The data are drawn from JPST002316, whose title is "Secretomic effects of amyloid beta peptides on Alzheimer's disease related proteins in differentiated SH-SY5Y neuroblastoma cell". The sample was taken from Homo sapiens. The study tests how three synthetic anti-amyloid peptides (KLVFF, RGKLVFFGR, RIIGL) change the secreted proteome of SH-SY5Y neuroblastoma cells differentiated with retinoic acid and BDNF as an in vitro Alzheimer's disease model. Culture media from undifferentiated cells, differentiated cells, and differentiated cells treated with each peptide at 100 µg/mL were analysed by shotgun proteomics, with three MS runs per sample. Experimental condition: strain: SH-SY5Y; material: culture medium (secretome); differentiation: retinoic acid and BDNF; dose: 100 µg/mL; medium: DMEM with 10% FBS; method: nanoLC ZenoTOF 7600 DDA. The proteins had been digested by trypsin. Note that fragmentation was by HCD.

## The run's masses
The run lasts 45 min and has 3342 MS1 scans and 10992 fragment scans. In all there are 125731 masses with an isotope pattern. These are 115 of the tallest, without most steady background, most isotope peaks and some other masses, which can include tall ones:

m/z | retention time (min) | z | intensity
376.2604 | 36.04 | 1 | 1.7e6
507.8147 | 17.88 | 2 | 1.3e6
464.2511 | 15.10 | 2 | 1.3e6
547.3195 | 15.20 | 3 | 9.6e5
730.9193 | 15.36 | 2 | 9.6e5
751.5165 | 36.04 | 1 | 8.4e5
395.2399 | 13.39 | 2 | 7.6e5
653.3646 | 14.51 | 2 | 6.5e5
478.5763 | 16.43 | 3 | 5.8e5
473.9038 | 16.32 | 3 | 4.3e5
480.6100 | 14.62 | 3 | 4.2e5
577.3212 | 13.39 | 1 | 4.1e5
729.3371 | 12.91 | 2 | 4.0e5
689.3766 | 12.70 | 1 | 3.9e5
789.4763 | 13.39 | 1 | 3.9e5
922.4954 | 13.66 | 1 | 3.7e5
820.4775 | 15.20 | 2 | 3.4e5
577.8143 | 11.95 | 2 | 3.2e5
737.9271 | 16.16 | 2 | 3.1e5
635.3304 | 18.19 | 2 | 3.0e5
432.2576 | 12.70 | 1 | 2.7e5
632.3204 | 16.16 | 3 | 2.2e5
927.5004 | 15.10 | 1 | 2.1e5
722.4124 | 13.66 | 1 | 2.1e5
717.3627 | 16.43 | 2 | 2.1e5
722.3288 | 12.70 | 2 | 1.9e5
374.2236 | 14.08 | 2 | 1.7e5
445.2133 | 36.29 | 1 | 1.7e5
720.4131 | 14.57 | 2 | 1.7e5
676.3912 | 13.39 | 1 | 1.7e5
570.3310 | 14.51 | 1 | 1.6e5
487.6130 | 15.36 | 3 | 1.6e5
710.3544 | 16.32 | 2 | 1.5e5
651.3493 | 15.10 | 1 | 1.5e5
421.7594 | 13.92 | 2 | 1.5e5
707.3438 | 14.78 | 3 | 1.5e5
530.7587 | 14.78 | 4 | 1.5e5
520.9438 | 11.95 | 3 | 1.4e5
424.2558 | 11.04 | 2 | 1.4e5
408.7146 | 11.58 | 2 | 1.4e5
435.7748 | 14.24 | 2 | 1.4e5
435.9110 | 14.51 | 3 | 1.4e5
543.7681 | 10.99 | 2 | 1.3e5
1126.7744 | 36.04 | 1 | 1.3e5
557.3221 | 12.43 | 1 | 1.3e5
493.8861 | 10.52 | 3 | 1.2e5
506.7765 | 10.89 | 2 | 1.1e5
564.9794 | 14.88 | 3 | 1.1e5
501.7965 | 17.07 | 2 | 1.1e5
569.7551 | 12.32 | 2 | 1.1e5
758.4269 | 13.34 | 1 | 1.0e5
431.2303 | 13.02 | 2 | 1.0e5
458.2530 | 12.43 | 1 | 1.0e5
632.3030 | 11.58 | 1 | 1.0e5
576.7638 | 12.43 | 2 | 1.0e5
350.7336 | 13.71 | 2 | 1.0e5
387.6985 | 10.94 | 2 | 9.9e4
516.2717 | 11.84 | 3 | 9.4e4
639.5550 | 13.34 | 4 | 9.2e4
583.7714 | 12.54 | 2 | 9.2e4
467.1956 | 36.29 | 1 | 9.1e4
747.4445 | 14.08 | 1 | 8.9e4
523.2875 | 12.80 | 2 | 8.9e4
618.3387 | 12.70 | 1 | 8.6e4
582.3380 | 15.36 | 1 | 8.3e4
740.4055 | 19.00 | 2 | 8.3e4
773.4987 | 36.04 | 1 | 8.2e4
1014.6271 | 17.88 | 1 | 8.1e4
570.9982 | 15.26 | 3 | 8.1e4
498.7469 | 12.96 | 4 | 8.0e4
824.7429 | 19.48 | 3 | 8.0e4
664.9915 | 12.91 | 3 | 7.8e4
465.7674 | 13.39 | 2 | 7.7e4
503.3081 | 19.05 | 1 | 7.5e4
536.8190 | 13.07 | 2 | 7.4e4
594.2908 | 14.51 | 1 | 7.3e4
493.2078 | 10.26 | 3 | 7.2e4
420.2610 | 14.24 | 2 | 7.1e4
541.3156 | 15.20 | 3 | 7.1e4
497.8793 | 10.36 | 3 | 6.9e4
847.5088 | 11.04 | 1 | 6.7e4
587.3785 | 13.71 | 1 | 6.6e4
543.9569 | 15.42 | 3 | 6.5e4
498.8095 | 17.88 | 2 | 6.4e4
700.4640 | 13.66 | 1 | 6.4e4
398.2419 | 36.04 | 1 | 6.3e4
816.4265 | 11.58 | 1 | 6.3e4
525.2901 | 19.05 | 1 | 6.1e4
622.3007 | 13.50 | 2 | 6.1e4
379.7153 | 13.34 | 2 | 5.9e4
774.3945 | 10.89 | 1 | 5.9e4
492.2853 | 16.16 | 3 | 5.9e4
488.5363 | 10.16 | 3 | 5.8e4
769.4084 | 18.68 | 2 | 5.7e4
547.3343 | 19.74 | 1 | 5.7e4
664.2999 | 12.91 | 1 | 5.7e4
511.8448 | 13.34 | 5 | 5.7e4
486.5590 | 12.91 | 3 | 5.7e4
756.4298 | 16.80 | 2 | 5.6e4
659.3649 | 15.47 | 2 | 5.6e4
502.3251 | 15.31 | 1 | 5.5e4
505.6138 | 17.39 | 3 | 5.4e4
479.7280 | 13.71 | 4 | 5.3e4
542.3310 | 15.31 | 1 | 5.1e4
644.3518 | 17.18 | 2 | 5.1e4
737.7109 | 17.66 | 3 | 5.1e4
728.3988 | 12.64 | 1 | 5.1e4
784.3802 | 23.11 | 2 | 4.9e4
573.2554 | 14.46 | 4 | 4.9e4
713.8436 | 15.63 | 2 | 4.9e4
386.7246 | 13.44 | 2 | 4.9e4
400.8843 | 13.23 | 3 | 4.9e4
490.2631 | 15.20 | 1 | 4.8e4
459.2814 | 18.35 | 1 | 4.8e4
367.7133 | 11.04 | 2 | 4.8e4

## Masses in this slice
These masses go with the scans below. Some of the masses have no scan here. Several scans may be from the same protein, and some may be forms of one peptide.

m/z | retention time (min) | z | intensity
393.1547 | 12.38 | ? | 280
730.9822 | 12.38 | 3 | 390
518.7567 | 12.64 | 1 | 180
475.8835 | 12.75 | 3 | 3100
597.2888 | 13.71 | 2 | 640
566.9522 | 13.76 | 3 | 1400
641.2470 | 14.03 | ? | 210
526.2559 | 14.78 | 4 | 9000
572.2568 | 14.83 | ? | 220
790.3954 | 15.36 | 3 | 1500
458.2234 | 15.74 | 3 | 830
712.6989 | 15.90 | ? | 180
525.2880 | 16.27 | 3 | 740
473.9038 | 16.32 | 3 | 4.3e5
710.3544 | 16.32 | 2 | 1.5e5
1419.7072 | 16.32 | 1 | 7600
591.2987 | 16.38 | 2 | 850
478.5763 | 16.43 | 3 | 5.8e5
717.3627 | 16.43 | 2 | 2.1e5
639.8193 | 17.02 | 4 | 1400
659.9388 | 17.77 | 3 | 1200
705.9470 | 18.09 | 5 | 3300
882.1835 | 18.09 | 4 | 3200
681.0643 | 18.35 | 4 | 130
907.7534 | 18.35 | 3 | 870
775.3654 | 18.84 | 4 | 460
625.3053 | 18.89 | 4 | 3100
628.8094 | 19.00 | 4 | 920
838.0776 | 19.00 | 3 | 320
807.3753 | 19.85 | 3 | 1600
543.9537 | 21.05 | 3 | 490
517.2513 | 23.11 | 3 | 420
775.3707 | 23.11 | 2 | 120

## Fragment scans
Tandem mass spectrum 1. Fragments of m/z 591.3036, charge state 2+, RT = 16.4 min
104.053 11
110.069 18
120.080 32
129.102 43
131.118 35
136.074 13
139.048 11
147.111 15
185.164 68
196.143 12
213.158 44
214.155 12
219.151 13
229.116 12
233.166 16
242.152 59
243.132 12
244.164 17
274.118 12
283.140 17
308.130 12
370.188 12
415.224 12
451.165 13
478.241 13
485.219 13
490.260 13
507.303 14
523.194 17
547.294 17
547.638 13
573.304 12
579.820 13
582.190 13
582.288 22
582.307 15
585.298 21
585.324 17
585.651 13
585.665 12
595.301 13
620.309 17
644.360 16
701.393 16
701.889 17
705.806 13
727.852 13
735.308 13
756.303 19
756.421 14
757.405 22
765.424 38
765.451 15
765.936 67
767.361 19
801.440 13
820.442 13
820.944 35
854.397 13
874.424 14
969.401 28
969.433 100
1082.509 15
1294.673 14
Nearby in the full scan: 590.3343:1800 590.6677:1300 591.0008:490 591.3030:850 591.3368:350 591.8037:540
Explained peaks:
- y1, 147.111
- y5, 620.309
- y6, 767.361
- y7, 854.397
- y8, 969.433
- y8^2+, 485.219
- y9, 1082.509
- b2, 213.158
- b4, 415.224
- y1-H2O, 129.102
- a2, 185.164
- precursor-H2O^2+, 582.288
- imm(F), 120.080
Candidate peptides:
- VLDSFC[Carbamidomethyl]E[Methyl]GLK (prob. 85%)

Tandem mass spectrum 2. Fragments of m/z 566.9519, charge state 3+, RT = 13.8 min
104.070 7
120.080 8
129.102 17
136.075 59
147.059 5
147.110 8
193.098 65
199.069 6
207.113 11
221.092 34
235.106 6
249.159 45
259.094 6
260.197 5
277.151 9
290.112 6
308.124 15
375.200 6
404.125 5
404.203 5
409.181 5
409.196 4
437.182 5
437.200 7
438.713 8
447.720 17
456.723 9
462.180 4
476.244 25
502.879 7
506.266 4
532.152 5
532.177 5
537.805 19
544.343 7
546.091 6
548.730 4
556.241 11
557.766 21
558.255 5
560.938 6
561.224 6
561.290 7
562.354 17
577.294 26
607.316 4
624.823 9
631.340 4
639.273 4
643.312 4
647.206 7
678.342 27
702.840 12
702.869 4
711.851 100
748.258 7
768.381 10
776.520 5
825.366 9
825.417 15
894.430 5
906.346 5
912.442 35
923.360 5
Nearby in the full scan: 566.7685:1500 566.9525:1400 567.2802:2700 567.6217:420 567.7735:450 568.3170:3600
Explained peaks:
- y2, 260.197
- y5, 562.354
- y11^2+, 624.823
- y12^2+, 711.851
- y13^2+, 768.381
- b2, 277.151
- b7, 923.360
- y1-H2O, 129.102
- y5-H2O, 544.343
- y12-H2O^2+, 702.840
- b7-NH3, 906.346
- a2, 249.159
- precursor-H2O^3+, 560.938
- C[Propionamide]DN internal, 404.125
- C[Propionamide]DNQ internal, 532.177
- imm(Y), 136.075
Candidate peptides:
- YIC[Propionamide]DNQDTISSKLK (prob. 40%)

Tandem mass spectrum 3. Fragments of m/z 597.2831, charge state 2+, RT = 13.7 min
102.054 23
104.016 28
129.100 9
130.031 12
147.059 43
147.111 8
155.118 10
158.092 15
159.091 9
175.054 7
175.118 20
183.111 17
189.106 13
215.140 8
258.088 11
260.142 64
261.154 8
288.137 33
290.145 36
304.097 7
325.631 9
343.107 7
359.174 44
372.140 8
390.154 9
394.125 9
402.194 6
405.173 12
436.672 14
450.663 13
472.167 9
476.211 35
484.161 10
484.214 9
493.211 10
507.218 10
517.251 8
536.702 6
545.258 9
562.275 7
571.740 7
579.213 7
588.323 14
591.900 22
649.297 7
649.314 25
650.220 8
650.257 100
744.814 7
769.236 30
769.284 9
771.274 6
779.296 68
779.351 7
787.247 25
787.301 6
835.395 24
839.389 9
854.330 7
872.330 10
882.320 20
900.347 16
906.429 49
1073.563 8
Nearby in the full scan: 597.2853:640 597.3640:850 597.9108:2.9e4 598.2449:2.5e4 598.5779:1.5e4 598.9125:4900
Explained peaks:
- y1, 147.111
- y6, 649.314
- y7, 835.395
- y8, 906.429
- b2, 288.137
- b3, 359.174
- b4, 545.258
- a1, 147.059
- a2, 260.142
- imm(E), 102.054
- imm(W), 159.091
Candidate peptides:
- C[Propionamide]LAWSSEQAK (prob. 60%)

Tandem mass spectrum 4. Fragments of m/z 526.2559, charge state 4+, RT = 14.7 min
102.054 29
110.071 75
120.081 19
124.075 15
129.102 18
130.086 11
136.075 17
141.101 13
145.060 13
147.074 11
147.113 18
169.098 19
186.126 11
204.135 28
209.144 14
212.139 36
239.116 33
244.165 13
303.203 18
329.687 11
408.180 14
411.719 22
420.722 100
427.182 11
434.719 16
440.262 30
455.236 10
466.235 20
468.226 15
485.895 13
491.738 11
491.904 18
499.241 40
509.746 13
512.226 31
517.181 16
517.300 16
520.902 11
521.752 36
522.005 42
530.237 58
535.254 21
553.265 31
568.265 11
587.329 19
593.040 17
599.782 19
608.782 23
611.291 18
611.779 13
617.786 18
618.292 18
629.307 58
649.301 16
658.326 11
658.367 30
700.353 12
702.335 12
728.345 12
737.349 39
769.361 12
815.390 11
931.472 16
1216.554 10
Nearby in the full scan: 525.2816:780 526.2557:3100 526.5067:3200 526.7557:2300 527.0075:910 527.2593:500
Explained peaks:
- y1, 147.113
- y2, 204.135
- y3, 303.203
- y4, 440.262
- y5, 587.329
- y6, 658.367
- y6^2+, 329.687
- y9, 931.472
- y9^2+, 466.235
- y10^2+, 509.746
- y11^2+, 553.265
- y12, 1216.554
- y12^2+, 608.782
- y13^2+, 658.326
- y14^3+, 468.226
- y15^2+, 737.349
- y15^3+, 491.904
- y17^2+, 815.390
- b2, 239.116
- b5, 530.237
- b6, 629.307
- b7, 700.353
- b10^2+, 499.241
- y1-H2O, 129.102
- y1-NH3, 130.086
- y2-H2O, 186.126
- y12-H2O^2+, 599.782
- y15-H2O^2+, 728.345
- b5-H2O, 512.226
- b6-H2O, 611.291
- b8-H2O, 769.361
- b9-H2O^2+, 434.719
- b14-H2O^2+, 649.301
- precursor-H2O^4+, 521.752
- precursor-NH3^4+, 522.005
- SG internal, 145.060
- imm(E), 102.054
- imm(H), 110.071
- imm(F), 120.081
Candidate peptides:
- HTFSGVASVE[Dehydrated]SSSGEAFHVGK (prob. 55%)
- HTFSGVAS[Dehydrated]VESSSGEAFHVGK (prob. 30%)

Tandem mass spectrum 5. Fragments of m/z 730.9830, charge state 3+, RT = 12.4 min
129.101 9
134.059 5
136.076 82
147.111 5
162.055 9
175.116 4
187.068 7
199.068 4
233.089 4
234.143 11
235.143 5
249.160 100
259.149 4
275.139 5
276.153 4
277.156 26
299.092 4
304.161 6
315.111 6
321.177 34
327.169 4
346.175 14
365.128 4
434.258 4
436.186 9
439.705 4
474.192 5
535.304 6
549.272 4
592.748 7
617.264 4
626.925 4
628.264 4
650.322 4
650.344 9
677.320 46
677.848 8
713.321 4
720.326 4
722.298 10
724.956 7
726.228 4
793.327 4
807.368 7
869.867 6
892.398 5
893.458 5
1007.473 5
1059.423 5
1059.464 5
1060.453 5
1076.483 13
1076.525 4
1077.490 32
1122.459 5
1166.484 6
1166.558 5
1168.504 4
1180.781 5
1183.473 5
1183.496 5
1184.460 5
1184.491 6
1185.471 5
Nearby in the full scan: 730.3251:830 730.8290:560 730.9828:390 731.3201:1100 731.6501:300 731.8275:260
Explained peaks:
- y1, 147.111
- y2, 276.153
- y3, 436.186
- y6, 720.326
- y7, 807.368
- y10, 1122.459
- b10^2+, 628.264
- b13^2+, 793.327
- y1-H2O, 129.101
- b15-NH3^2+, 869.867
- imm(Y), 136.076
Candidate peptides:
- YR[Methyl]NPSNC[Carbamidomethyl]YGEESNAVC[Carbamidomethyl]EK (prob. 30%)

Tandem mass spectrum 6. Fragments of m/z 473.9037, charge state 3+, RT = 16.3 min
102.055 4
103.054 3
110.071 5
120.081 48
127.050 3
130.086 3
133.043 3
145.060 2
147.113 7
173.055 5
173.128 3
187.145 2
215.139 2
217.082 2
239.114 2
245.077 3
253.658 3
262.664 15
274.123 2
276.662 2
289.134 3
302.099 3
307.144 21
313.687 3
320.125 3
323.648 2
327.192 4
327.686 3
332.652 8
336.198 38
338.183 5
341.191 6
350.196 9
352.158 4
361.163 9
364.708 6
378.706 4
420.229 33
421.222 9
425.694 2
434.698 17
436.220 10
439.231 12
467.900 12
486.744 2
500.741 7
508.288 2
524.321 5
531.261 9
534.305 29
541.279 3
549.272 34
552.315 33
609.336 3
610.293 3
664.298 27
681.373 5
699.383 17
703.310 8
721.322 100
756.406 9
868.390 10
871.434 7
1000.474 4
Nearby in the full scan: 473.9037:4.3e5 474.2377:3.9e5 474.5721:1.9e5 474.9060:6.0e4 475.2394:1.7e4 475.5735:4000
Explained peaks:
- y1, 147.113
- y2, 307.144
- y3, 420.229
- y4, 549.272
- y5, 664.298
- y5^2+, 332.652
- y6, 721.322
- y6^2+, 361.163
- y7, 868.390
- y7^2+, 434.698
- y10^2+, 610.293
- b3, 338.183
- b4, 439.231
- b5, 552.315
- b5^2+, 276.662
- b6, 699.383
- b6^2+, 350.196
- b7, 756.406
- b7^2+, 378.706
- b8, 871.434
- b8^2+, 436.220
- b9, 1000.474
- b9^2+, 500.741
- y1-NH3, 130.086
- y2-H2O, 289.134
- y4-H2O, 531.261
- y5-H2O^2+, 323.648
- y6-H2O, 703.310
- y6-H2O^2+, 352.158
- y7-H2O^2+, 425.694
- b4-H2O, 421.222
- b5-H2O, 534.305
- b6-H2O, 681.373
- b6-H2O^2+, 341.191
- a2, 173.128
- a5, 524.321
- precursor-H2O^3+, 467.900
- GD-CO internal, 145.060
- GD internal, 173.055
- TL-CO internal, 187.145
- TL internal, 215.139
- DE-CO internal, 217.082
- HT internal, 239.114
- DE internal, 245.077
- LC[Carbamidomethyl] internal, 274.123
- GDE internal, 302.099
- FGD internal, 320.125
- imm(E), 102.055
- imm(H), 110.071
- imm(F), 120.081
- imm(C(cam)), 133.043
Candidate peptides:
- SLHTLFGDELC[Carbamidomethyl]K (prob. 99%)

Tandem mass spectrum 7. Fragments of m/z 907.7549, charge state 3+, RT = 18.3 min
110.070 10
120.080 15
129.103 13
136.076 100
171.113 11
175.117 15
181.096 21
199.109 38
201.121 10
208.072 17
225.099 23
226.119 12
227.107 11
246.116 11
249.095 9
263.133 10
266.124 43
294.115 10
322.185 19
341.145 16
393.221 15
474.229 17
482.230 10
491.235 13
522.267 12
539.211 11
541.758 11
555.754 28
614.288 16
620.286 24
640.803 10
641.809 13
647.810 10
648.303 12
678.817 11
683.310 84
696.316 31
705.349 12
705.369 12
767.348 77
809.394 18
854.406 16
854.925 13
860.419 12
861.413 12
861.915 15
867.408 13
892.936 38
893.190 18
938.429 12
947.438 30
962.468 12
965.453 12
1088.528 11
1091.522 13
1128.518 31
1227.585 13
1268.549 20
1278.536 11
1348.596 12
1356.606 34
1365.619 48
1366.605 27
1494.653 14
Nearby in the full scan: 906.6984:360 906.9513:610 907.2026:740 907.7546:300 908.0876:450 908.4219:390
Explained peaks:
- y1, 175.117
- y2, 322.185
- y3, 393.221
- y4, 522.267
- y5, 696.316
- y6, 809.394
- y7, 938.429
- y10, 1268.549
- y11, 1365.619
- y11^2+, 683.310
- y12, 1494.653
- b2, 266.124
- b4, 491.235
- b5, 620.286
- b6, 767.348
- b8, 965.453
- b9, 1128.518
- b10, 1227.585
- b10^2+, 614.288
- b11, 1356.606
- b11^2+, 678.817
- y11-NH3, 1348.596
- b2-NH3, 249.095
- b8-H2O, 947.438
- b8-H2O^2+, 474.229
- b9-H2O^2+, 555.754
- PT-CO internal, 171.113
- PT-H2O internal, 181.096
- PT internal, 199.109
- QP internal, 226.119
- imm(H), 110.070
- imm(F), 120.080
- imm(Y), 136.076
Candidate peptides:
- HQPQEFPTYVEPTNDEIC[Propionamide]EAFR (prob. 90%)

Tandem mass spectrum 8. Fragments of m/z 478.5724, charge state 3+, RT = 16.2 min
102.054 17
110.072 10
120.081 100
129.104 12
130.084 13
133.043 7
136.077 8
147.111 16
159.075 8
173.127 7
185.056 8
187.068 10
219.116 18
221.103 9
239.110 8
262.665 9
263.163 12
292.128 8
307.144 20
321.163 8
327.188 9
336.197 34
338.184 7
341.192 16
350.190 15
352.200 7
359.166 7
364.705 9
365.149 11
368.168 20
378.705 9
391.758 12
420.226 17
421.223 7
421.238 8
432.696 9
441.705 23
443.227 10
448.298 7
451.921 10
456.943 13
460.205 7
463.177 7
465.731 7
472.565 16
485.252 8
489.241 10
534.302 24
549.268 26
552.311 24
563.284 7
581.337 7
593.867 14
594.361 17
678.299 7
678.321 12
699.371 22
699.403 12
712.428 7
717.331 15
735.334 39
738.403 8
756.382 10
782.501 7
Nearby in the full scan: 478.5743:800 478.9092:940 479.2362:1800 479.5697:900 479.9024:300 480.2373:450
Explained peaks: -
Candidate peptides: no peptide assigned

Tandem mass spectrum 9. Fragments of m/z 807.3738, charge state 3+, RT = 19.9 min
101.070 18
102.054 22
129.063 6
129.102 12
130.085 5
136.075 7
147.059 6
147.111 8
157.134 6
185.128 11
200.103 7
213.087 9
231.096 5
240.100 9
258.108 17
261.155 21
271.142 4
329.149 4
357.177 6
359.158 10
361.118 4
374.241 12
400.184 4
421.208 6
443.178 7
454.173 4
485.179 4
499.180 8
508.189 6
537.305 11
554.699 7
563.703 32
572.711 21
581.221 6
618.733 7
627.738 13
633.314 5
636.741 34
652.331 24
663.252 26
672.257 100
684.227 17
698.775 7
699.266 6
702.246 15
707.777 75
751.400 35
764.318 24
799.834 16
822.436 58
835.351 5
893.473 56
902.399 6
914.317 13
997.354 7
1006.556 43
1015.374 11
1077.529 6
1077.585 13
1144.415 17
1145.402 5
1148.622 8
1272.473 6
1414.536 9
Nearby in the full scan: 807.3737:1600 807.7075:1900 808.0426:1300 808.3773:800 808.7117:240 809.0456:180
Explained peaks: -
Candidate peptides: unknown

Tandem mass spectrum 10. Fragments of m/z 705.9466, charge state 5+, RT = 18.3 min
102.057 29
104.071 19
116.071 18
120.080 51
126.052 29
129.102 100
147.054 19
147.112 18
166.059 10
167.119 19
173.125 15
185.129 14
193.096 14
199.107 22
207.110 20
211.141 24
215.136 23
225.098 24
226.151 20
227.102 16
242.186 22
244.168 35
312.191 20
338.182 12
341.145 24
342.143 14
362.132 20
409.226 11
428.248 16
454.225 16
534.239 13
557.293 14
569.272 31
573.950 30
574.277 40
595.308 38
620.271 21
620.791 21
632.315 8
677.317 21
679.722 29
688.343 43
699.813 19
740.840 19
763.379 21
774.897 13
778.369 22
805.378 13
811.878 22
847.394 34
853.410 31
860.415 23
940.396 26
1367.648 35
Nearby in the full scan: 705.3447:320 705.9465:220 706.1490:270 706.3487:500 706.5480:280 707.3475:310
Explained peaks: -
Candidate peptides: none found

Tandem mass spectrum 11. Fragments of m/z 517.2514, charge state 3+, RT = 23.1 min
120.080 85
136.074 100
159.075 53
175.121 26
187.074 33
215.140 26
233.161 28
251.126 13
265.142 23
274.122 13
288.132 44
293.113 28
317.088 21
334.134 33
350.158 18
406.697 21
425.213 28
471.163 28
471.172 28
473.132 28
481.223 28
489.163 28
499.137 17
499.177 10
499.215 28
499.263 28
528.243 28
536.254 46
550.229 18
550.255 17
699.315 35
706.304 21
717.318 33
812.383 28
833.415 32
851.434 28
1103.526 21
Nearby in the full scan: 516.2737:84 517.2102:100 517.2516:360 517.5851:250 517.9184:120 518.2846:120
Explained peaks:
- y1, 175.121
- y3, 425.213
- y4, 536.254
- y5, 699.315
- y5^2+, 350.158
- y6, 812.383
- y6^2+, 406.697
- y9, 1103.526
- b2, 187.074
- b3, 334.134
- b8, 851.434
- b8-H2O, 833.415
- a2, 159.075
- imm(F), 120.080
- imm(Y), 136.074
Candidate peptides:
- DAFLGSFLYE[Dehydrated]YSR (prob. 85%)

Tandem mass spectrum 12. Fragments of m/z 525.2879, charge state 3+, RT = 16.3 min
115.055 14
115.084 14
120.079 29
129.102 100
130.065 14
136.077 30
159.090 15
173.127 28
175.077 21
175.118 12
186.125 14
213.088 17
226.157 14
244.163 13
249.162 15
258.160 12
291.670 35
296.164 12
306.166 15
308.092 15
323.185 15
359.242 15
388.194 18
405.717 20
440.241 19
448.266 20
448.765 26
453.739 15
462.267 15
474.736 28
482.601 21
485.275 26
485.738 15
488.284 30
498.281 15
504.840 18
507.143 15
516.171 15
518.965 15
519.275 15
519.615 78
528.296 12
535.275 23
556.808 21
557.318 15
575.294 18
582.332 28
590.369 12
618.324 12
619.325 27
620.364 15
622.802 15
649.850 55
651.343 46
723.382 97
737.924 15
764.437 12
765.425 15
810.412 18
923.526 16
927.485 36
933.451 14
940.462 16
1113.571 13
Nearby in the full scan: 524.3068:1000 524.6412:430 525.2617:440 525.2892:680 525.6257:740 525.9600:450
Explained peaks:
- y1, 175.118
- y3, 359.242
- y4, 488.284
- y5, 651.343
- y6, 764.437
- y7, 927.485
- y8^2+, 528.296
- y9^2+, 556.808
- y10^2+, 649.850
- y11^2+, 723.382
- b4, 519.275
- b6^2+, 405.717
- b7, 923.526
- b7^2+, 462.267
- b2-H2O, 258.160
- b7-NH3^2+, 453.739
- b8-NH3^2+, 535.275
- precursor-NH3^3+, 519.615
- GK internal, 186.125
- imm(F), 120.079
- imm(Y), 136.077
- imm(W), 159.090
Candidate peptides:
- KFWGKYLYEIAR (prob. 99%)

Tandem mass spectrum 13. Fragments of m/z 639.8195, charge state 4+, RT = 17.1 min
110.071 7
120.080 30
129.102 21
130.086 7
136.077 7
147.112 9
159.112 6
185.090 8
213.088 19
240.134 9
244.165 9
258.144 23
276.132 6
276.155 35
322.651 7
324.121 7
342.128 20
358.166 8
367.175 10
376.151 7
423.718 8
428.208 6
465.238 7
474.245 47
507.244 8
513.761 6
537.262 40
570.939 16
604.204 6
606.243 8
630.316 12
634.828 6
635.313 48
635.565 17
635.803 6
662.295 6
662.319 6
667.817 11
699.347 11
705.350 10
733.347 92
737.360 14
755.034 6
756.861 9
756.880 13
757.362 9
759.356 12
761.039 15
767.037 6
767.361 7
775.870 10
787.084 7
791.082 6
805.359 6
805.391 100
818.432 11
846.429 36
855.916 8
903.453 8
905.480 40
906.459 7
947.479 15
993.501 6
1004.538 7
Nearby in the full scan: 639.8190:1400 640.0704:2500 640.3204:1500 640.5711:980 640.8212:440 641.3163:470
Explained peaks: -
Candidate peptides: not identified

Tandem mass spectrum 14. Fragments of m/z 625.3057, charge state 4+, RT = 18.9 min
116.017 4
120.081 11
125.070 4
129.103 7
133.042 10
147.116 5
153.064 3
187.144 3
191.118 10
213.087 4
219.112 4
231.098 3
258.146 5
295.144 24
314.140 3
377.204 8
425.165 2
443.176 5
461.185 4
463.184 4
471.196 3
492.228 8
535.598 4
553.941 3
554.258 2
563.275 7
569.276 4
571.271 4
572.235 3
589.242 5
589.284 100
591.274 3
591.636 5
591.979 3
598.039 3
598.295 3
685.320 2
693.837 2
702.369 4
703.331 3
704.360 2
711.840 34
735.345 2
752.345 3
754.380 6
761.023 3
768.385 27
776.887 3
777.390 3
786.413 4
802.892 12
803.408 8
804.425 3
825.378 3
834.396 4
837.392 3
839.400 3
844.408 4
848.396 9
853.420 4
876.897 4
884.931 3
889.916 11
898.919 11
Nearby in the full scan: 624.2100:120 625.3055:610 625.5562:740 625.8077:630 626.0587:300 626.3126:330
Explained peaks:
- y1, 147.116
- y3, 377.204
- y4, 492.228
- y5, 589.284
- y5^2+, 295.144
- y6, 702.369
- y7, 803.408
- b2, 219.112
- b4, 463.184
- b5, 591.274
- b6, 704.360
- b12^2+, 711.840
- b13^2+, 768.385
- b14^2+, 848.396
- b15^2+, 898.919
- y1-H2O, 129.103
- y2-H2O, 258.146
- y5-H2O, 571.271
- b7-NH3, 834.396
- b12-NH3^2+, 703.331
- b14-H2O^2+, 839.400
- b15-H2O^2+, 889.916
- a2, 191.118
- PD internal, 213.087
- TE internal, 231.098
- PDTE internal, 443.176
- FHAD internal, 471.196
- imm(F), 120.081
- imm(C(cam)), 133.042
Candidate peptides:
- AFDEKLFTFHADIC[Carbamidomethyl]TLPDTEK (prob. 99%)

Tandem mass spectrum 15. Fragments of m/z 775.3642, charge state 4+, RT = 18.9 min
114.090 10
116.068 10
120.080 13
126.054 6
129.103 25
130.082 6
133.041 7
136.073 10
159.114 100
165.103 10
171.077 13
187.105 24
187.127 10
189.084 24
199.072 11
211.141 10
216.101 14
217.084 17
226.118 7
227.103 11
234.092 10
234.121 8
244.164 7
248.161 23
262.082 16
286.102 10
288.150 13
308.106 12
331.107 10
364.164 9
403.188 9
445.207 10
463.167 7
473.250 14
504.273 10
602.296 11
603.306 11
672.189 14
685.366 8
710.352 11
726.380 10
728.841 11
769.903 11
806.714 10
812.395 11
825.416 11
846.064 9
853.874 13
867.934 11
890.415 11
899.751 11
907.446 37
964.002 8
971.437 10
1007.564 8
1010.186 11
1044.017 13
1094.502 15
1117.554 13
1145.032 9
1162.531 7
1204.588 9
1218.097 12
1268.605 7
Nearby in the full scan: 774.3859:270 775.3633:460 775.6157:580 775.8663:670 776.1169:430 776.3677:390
Explained peaks:
- y2, 248.161
- y8, 1007.564
- y8^2+, 504.273
- y12^2+, 726.380
- y13^2+, 769.903
- y15^2+, 907.446
- y16^2+, 964.002
- y17^2+, 1044.017
- y18^2+, 1117.554
- y20^2+, 1218.097
- y20^3+, 812.395
- y21^2+, 1268.605
- y21^3+, 846.064
- y24^3+, 971.437
- y24^4+, 728.841
- b2, 187.105
- b4, 403.188
- y1-H2O, 129.103
- y14-NH3^2+, 825.416
- a2, 159.114
- TD-H2O internal, 199.072
- TD internal, 217.084
- FC[Carbamidomethyl] internal, 308.106
- NSKD internal, 445.207
- imm(F), 120.080
Candidate peptides:
- SVTDC[Carbamidomethyl]TSNFC[Carbamidomethyl]LFQSNSKDLLFRDDTK (prob. 90%)

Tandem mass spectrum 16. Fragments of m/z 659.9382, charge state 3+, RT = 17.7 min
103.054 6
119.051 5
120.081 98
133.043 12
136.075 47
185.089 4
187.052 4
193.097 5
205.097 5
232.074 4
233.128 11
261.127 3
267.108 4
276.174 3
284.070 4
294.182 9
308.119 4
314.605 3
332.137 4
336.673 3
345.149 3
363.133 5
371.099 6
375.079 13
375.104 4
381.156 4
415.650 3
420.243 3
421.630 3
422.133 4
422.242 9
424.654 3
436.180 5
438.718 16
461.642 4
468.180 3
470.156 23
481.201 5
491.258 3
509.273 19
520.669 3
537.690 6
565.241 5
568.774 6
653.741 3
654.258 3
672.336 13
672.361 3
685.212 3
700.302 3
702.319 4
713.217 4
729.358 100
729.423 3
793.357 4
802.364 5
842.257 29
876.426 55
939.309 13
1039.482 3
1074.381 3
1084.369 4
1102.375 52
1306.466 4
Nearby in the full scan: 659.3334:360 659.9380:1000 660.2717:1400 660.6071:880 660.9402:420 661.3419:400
Explained peaks:
- y2, 294.182
- y4, 422.242
- y5, 509.273
- y6, 672.336
- y6^2+, 336.673
- y7, 729.358
- y8, 876.426
- y8^2+, 438.718
- y9, 1039.482
- y10^2+, 568.774
- b2, 232.074
- b6, 713.217
- b7, 842.257
- b7^2+, 421.630
- b8, 939.309
- b8^2+, 470.156
- b9, 1102.375
- b11, 1306.466
- b11^2+, 653.741
- y5-H2O, 491.258
- b8-NH3^2+, 461.642
- b9-H2O, 1084.369
- a1, 133.043
- a9, 1074.381
- precursor-NH3^3+, 654.258
- FG internal, 205.097
- HE internal, 267.108
- imm(F), 120.081
- imm(Y), 136.075
Candidate peptides:
- C[Carbamidomethyl]AC[Carbamidomethyl]SN[Ammonia-loss]HEPYFGYSGAFK (prob. 60%)

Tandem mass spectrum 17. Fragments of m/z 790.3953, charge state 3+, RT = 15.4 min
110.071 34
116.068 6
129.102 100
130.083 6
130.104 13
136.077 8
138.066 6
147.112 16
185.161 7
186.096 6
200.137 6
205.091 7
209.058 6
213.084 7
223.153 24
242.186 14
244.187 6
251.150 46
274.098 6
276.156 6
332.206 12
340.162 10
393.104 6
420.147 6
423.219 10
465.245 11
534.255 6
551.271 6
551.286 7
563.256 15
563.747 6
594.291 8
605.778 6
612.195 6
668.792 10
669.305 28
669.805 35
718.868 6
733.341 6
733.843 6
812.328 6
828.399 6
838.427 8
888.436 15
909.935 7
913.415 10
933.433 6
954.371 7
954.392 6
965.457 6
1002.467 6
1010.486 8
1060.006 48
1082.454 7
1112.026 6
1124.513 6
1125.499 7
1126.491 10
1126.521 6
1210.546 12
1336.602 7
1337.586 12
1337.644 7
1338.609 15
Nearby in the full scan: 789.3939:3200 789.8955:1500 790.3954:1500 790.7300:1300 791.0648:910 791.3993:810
Explained peaks: -
Candidate peptides: unidentified

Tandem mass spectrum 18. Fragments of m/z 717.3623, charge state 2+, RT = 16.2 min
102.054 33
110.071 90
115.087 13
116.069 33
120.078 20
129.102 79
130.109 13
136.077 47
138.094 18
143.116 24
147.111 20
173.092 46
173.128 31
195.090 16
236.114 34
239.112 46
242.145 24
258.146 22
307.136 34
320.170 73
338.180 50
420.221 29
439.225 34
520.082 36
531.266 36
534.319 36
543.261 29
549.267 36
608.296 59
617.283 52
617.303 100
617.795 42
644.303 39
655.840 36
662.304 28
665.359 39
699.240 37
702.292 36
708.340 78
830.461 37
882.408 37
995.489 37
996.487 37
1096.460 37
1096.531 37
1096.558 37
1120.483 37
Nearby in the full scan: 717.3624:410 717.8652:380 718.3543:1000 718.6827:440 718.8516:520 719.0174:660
Explained peaks: -
Candidate peptides: unidentified

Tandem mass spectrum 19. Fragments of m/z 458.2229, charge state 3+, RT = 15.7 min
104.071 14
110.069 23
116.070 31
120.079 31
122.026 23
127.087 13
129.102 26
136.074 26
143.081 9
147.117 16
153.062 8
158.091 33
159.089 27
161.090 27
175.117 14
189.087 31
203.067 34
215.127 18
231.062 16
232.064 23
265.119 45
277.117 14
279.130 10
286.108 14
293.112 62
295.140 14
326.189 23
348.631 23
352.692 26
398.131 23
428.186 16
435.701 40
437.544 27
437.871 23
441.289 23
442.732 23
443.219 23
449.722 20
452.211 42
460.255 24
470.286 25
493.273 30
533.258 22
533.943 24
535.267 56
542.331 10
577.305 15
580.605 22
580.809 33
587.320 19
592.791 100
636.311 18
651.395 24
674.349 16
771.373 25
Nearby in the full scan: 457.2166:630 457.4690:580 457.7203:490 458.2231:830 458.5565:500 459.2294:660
Explained peaks:
- y5, 674.349
- y6, 771.373
- y7^2+, 442.732
- y9^2+, 535.267
- y10^2+, 592.791
- y11^2+, 636.311
- b2, 189.087
- y1-H2O, 129.102
- b3-H2O, 286.108
- a2, 161.090
- precursor-H2O^3+, 452.211
- imm(W), 159.089
Candidate peptides:
- TSDANIN[Ammonia-loss]WNNLK (prob. 30%)

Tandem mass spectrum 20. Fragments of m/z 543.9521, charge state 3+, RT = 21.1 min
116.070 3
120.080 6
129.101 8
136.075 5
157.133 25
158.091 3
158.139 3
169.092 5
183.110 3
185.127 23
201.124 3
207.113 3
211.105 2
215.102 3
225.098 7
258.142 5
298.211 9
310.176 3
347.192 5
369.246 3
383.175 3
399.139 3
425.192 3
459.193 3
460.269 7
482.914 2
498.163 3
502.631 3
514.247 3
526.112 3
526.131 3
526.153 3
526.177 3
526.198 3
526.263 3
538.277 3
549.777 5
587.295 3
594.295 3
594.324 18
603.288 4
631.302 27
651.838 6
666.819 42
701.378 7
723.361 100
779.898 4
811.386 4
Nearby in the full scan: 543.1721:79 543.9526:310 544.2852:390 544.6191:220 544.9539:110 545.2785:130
Explained peaks: -
Candidate peptides: no peptide assigned

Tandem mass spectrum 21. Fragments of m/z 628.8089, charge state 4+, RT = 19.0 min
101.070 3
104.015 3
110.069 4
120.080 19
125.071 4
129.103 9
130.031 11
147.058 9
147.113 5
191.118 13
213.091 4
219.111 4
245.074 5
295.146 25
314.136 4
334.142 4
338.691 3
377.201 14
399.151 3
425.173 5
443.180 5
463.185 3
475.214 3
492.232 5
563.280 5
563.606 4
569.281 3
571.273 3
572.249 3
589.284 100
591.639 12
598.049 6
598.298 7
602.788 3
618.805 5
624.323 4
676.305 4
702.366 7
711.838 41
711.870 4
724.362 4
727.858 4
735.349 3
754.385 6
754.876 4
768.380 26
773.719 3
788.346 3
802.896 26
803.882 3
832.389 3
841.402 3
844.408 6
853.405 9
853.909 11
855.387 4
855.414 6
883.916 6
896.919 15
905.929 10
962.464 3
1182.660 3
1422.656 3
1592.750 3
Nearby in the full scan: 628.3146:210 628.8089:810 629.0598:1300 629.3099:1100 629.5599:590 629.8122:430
Relative to scan 14, the neutral mass is about 14.01 Da heavier. Recurring here: scan 14's b12^2+, b13^2+, y1, y3, y4, y5, y5^2+ and y6. Shifted by that mass, divided by the ion's charge: that scan's b14^2+ to 855.414, b15^2+ to 905.929.
Explained peaks:
- y1, 147.113
- y3, 377.201
- y4, 492.232
- y5, 589.284
- y5^2+, 295.146
- y6, 702.366
- b2, 219.111
- b3, 334.142
- b4, 463.185
- b10^2+, 618.805
- b12, 1422.656
- b12^2+, 711.838
- b13^2+, 768.380
- b14^2+, 855.414
- b15^2+, 905.929
- b16^2+, 962.464
- y1-H2O, 129.103
- y5-H2O, 571.273
- y5-NH3, 572.249
- b15-H2O^2+, 896.919
- a2, 191.118
- PDT internal, 314.136
- PDTE internal, 443.180
- imm(H), 110.069
- imm(F), 120.080
Candidate peptides:
- AFDEKLFTFHADIC[Propionamide]TLPDTEK (prob. 90%)

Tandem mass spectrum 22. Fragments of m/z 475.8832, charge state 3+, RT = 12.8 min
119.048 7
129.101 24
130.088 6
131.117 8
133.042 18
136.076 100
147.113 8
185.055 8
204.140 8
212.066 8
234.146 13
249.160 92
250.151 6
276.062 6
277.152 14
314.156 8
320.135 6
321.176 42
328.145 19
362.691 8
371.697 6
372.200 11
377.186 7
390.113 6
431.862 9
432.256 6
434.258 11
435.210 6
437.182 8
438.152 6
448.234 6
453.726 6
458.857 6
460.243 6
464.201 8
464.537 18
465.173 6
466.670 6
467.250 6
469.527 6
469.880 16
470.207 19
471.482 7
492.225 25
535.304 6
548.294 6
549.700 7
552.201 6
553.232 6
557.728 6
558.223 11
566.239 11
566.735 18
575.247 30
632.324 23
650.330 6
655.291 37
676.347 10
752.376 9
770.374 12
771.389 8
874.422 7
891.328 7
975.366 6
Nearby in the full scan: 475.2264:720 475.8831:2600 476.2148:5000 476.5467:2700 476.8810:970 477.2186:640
Explained peaks:
- y1, 147.113
- y2, 234.146
- y3, 321.176
- y4, 434.258
- y5, 535.304
- y6, 632.324
- y8, 874.422
- y10^2+, 575.247
- b2, 277.152
- b3, 437.182
- b7, 891.328
- y1-H2O, 129.101
- y1-NH3, 130.088
- y7-H2O^2+, 371.697
- y10-H2O^2+, 566.239
- y10-NH3^2+, 566.735
- b8-NH3, 975.366
- a2, 249.160
- precursor-H2O^3+, 469.880
- precursor-NH3^3+, 470.207
- C[Carbamidomethyl]D internal, 276.062
- imm(C(cam)), 133.042
- imm(Y), 136.076
Candidate peptides:
- YIC[Carbamidomethyl]DNQD[Dehydrated]TISSK (prob. 60%)
- YIC[Carbamidomethyl]D[Dehydrated]NQDTISSK (prob. 20%)
- YIC[Carbamidomethyl]DNQDT[Dehydrated]ISSK (prob. 5%)

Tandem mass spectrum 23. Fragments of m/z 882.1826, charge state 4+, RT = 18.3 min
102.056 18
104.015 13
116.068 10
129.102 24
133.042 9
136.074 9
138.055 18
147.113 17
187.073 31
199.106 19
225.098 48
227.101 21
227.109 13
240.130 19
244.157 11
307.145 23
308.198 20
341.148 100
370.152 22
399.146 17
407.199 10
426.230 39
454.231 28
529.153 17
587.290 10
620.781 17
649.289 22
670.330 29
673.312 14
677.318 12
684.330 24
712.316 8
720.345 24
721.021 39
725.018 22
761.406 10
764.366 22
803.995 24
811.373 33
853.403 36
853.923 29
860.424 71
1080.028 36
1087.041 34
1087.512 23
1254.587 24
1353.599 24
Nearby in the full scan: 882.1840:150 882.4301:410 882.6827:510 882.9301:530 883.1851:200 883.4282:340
Explained peaks:
- y1, 147.113
- y2, 307.145
- y6, 764.366
- y11^2+, 649.289
- y15^2+, 853.403
- y19^2+, 1080.028
- y19^3+, 720.345
- y30^4+, 860.424
- b2, 225.098
- b3, 399.146
- b6, 712.316
- b7, 811.373
- b11, 1254.587
- b12^2+, 684.330
- y1-H2O, 129.102
- LPP internal, 308.198
- PEN internal, 341.148
- IPEN internal, 454.231
- imm(E), 102.056
- imm(C(cam)), 133.042
Candidate peptides:
- SHC[Propionamide]IAEVEKDAIPENLPPLTADFAEDKDVC[Carbamidomethyl]K (prob. 40%)

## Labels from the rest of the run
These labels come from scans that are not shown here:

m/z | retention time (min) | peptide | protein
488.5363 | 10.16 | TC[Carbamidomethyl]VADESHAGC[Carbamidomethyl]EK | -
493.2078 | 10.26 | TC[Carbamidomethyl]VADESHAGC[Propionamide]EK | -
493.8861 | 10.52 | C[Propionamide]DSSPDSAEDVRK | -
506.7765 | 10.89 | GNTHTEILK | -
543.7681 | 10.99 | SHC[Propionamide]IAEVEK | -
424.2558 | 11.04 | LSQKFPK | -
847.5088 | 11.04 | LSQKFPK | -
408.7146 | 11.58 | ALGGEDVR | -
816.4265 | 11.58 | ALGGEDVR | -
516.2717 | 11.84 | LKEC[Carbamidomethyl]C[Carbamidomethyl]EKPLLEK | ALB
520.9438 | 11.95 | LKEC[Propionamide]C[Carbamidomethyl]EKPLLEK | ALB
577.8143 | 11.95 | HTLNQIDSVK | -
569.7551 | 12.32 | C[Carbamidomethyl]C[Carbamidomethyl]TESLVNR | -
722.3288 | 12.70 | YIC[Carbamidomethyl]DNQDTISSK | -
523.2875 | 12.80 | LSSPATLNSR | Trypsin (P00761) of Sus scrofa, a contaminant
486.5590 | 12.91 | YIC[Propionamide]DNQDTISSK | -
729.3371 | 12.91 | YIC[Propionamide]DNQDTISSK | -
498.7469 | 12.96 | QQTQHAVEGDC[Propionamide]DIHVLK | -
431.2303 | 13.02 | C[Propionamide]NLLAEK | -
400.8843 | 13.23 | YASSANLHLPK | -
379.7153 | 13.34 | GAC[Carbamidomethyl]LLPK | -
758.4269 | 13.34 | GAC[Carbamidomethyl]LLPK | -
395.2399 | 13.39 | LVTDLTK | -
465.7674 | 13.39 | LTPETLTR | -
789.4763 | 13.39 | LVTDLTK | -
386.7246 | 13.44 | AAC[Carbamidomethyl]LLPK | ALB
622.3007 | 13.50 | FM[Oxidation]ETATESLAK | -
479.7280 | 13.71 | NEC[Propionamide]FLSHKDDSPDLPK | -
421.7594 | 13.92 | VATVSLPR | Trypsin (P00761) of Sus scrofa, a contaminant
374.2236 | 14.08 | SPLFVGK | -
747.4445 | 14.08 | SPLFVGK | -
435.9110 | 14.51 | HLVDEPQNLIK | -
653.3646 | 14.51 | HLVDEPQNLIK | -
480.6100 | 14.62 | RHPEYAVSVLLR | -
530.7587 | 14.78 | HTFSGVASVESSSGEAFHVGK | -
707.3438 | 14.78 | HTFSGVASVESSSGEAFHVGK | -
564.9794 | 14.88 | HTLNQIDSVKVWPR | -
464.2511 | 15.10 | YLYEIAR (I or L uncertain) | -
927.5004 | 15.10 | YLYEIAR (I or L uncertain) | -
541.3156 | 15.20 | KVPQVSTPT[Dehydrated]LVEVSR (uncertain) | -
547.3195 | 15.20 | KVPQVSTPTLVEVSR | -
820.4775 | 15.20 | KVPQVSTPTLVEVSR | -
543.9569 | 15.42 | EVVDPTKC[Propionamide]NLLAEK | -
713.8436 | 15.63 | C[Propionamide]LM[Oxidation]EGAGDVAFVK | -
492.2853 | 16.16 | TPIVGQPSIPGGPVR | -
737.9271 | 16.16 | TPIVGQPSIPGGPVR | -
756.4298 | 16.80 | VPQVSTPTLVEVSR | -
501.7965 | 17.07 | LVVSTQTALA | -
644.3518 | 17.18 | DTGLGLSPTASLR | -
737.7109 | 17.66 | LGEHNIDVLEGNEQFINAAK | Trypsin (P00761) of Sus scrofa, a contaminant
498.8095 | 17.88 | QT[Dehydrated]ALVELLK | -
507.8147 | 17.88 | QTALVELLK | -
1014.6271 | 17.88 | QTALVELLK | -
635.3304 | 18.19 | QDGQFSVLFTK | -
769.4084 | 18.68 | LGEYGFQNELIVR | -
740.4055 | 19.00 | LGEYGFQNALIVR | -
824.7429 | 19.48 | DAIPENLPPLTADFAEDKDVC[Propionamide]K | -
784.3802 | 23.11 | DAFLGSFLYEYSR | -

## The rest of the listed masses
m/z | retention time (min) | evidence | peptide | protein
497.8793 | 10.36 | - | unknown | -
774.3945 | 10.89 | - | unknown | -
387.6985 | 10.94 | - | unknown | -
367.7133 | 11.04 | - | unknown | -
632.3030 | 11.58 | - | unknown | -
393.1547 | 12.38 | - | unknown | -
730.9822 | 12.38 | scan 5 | YR[Methyl]NPSNC[Carbamidomethyl]YGEESNAVC[Carbamidomethyl]EK (only a guess) | -
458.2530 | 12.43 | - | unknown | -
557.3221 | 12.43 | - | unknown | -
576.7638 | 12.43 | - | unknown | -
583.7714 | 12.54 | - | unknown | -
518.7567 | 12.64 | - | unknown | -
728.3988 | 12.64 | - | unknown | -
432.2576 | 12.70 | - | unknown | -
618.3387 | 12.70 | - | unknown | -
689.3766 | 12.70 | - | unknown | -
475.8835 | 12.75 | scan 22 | YIC[Carbamidomethyl]DNQD[Dehydrated]TISSK (site uncertain) | -
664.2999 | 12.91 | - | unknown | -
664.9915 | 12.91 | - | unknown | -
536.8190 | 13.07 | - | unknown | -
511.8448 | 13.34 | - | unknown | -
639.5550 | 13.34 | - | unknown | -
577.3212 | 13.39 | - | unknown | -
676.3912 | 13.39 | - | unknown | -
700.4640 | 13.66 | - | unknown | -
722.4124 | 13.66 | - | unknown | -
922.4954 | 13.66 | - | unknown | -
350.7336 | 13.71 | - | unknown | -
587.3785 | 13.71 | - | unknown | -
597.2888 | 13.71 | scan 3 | C[Propionamide]LAWSSEQAK (uncertain) | -
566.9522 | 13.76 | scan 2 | YIC[Propionamide]DNQDTISSKLK (only a guess) | -
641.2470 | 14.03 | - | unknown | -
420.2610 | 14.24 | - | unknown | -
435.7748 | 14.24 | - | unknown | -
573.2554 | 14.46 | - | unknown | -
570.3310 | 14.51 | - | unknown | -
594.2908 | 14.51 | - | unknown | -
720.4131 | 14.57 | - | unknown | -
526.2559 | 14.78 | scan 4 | HTFSGVASVE[Dehydrated]SSSGEAFHVGK (site uncertain) | -
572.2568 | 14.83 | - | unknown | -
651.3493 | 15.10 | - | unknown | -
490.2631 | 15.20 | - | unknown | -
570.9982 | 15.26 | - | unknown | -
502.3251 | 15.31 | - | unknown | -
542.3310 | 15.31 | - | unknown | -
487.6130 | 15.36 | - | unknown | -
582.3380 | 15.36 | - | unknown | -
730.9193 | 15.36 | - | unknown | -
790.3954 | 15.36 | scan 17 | unknown | -
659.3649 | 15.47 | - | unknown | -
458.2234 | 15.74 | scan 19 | TSDANIN[Ammonia-loss]WNNLK (only a guess) | -
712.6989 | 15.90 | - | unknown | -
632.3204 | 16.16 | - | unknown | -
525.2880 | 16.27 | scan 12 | KFWGKYLYEIAR | -
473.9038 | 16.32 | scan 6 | SLHTLFGDELC[Carbamidomethyl]K | -
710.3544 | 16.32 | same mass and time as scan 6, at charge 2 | SLHTLFGDELC[Carbamidomethyl]K | -
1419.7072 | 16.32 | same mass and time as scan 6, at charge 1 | SLHTLFGDELC[Carbamidomethyl]K | -
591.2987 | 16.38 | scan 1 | VLDSFC[Carbamidomethyl]E[Methyl]GLK | -
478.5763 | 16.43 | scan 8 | unknown | -
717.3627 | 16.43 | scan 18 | unknown | -
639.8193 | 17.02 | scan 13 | unknown | -
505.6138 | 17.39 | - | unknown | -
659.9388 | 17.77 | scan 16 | C[Carbamidomethyl]AC[Carbamidomethyl]SN[Ammonia-loss]HEPYFGYSGAFK (uncertain) | -
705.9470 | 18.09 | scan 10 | unknown | -
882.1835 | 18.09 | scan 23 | SHC[Propionamide]IAEVEKDAIPENLPPLTADFAEDKDVC[Carbamidomethyl]K (only a guess) | -
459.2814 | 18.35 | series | likely a PEG-type polymer or detergent, in a series with steps of C2H4O | -
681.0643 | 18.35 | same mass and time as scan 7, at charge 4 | HQPQEFPTYVEPTNDEIC[Propionamide]EAFR | -
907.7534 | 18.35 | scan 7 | HQPQEFPTYVEPTNDEIC[Propionamide]EAFR | -
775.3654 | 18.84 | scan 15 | SVTDC[Carbamidomethyl]TSNFC[Carbamidomethyl]LFQSNSKDLLFRDDTK | -
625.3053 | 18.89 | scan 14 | AFDEKLFTFHADIC[Carbamidomethyl]TLPDTEK | -
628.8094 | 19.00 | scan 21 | AFDEKLFTFHADIC[Propionamide]TLPDTEK | -
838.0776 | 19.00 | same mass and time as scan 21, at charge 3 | AFDEKLFTFHADIC[Propionamide]TLPDTEK | -
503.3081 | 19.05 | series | likely a PEG-type polymer or detergent, in a series with steps of C2H4O | -
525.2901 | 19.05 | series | likely a PEG-type polymer or detergent, in a series with steps of C2H4O | -
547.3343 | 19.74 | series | likely a PEG-type polymer or detergent, in a series with steps of C2H4O | -
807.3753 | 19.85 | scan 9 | unknown | -
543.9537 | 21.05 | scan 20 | unknown | -
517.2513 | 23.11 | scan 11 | DAFLGSFLYE[Dehydrated]YSR | -
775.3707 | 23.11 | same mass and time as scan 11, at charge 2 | DAFLGSFLYE[Dehydrated]YSR | -
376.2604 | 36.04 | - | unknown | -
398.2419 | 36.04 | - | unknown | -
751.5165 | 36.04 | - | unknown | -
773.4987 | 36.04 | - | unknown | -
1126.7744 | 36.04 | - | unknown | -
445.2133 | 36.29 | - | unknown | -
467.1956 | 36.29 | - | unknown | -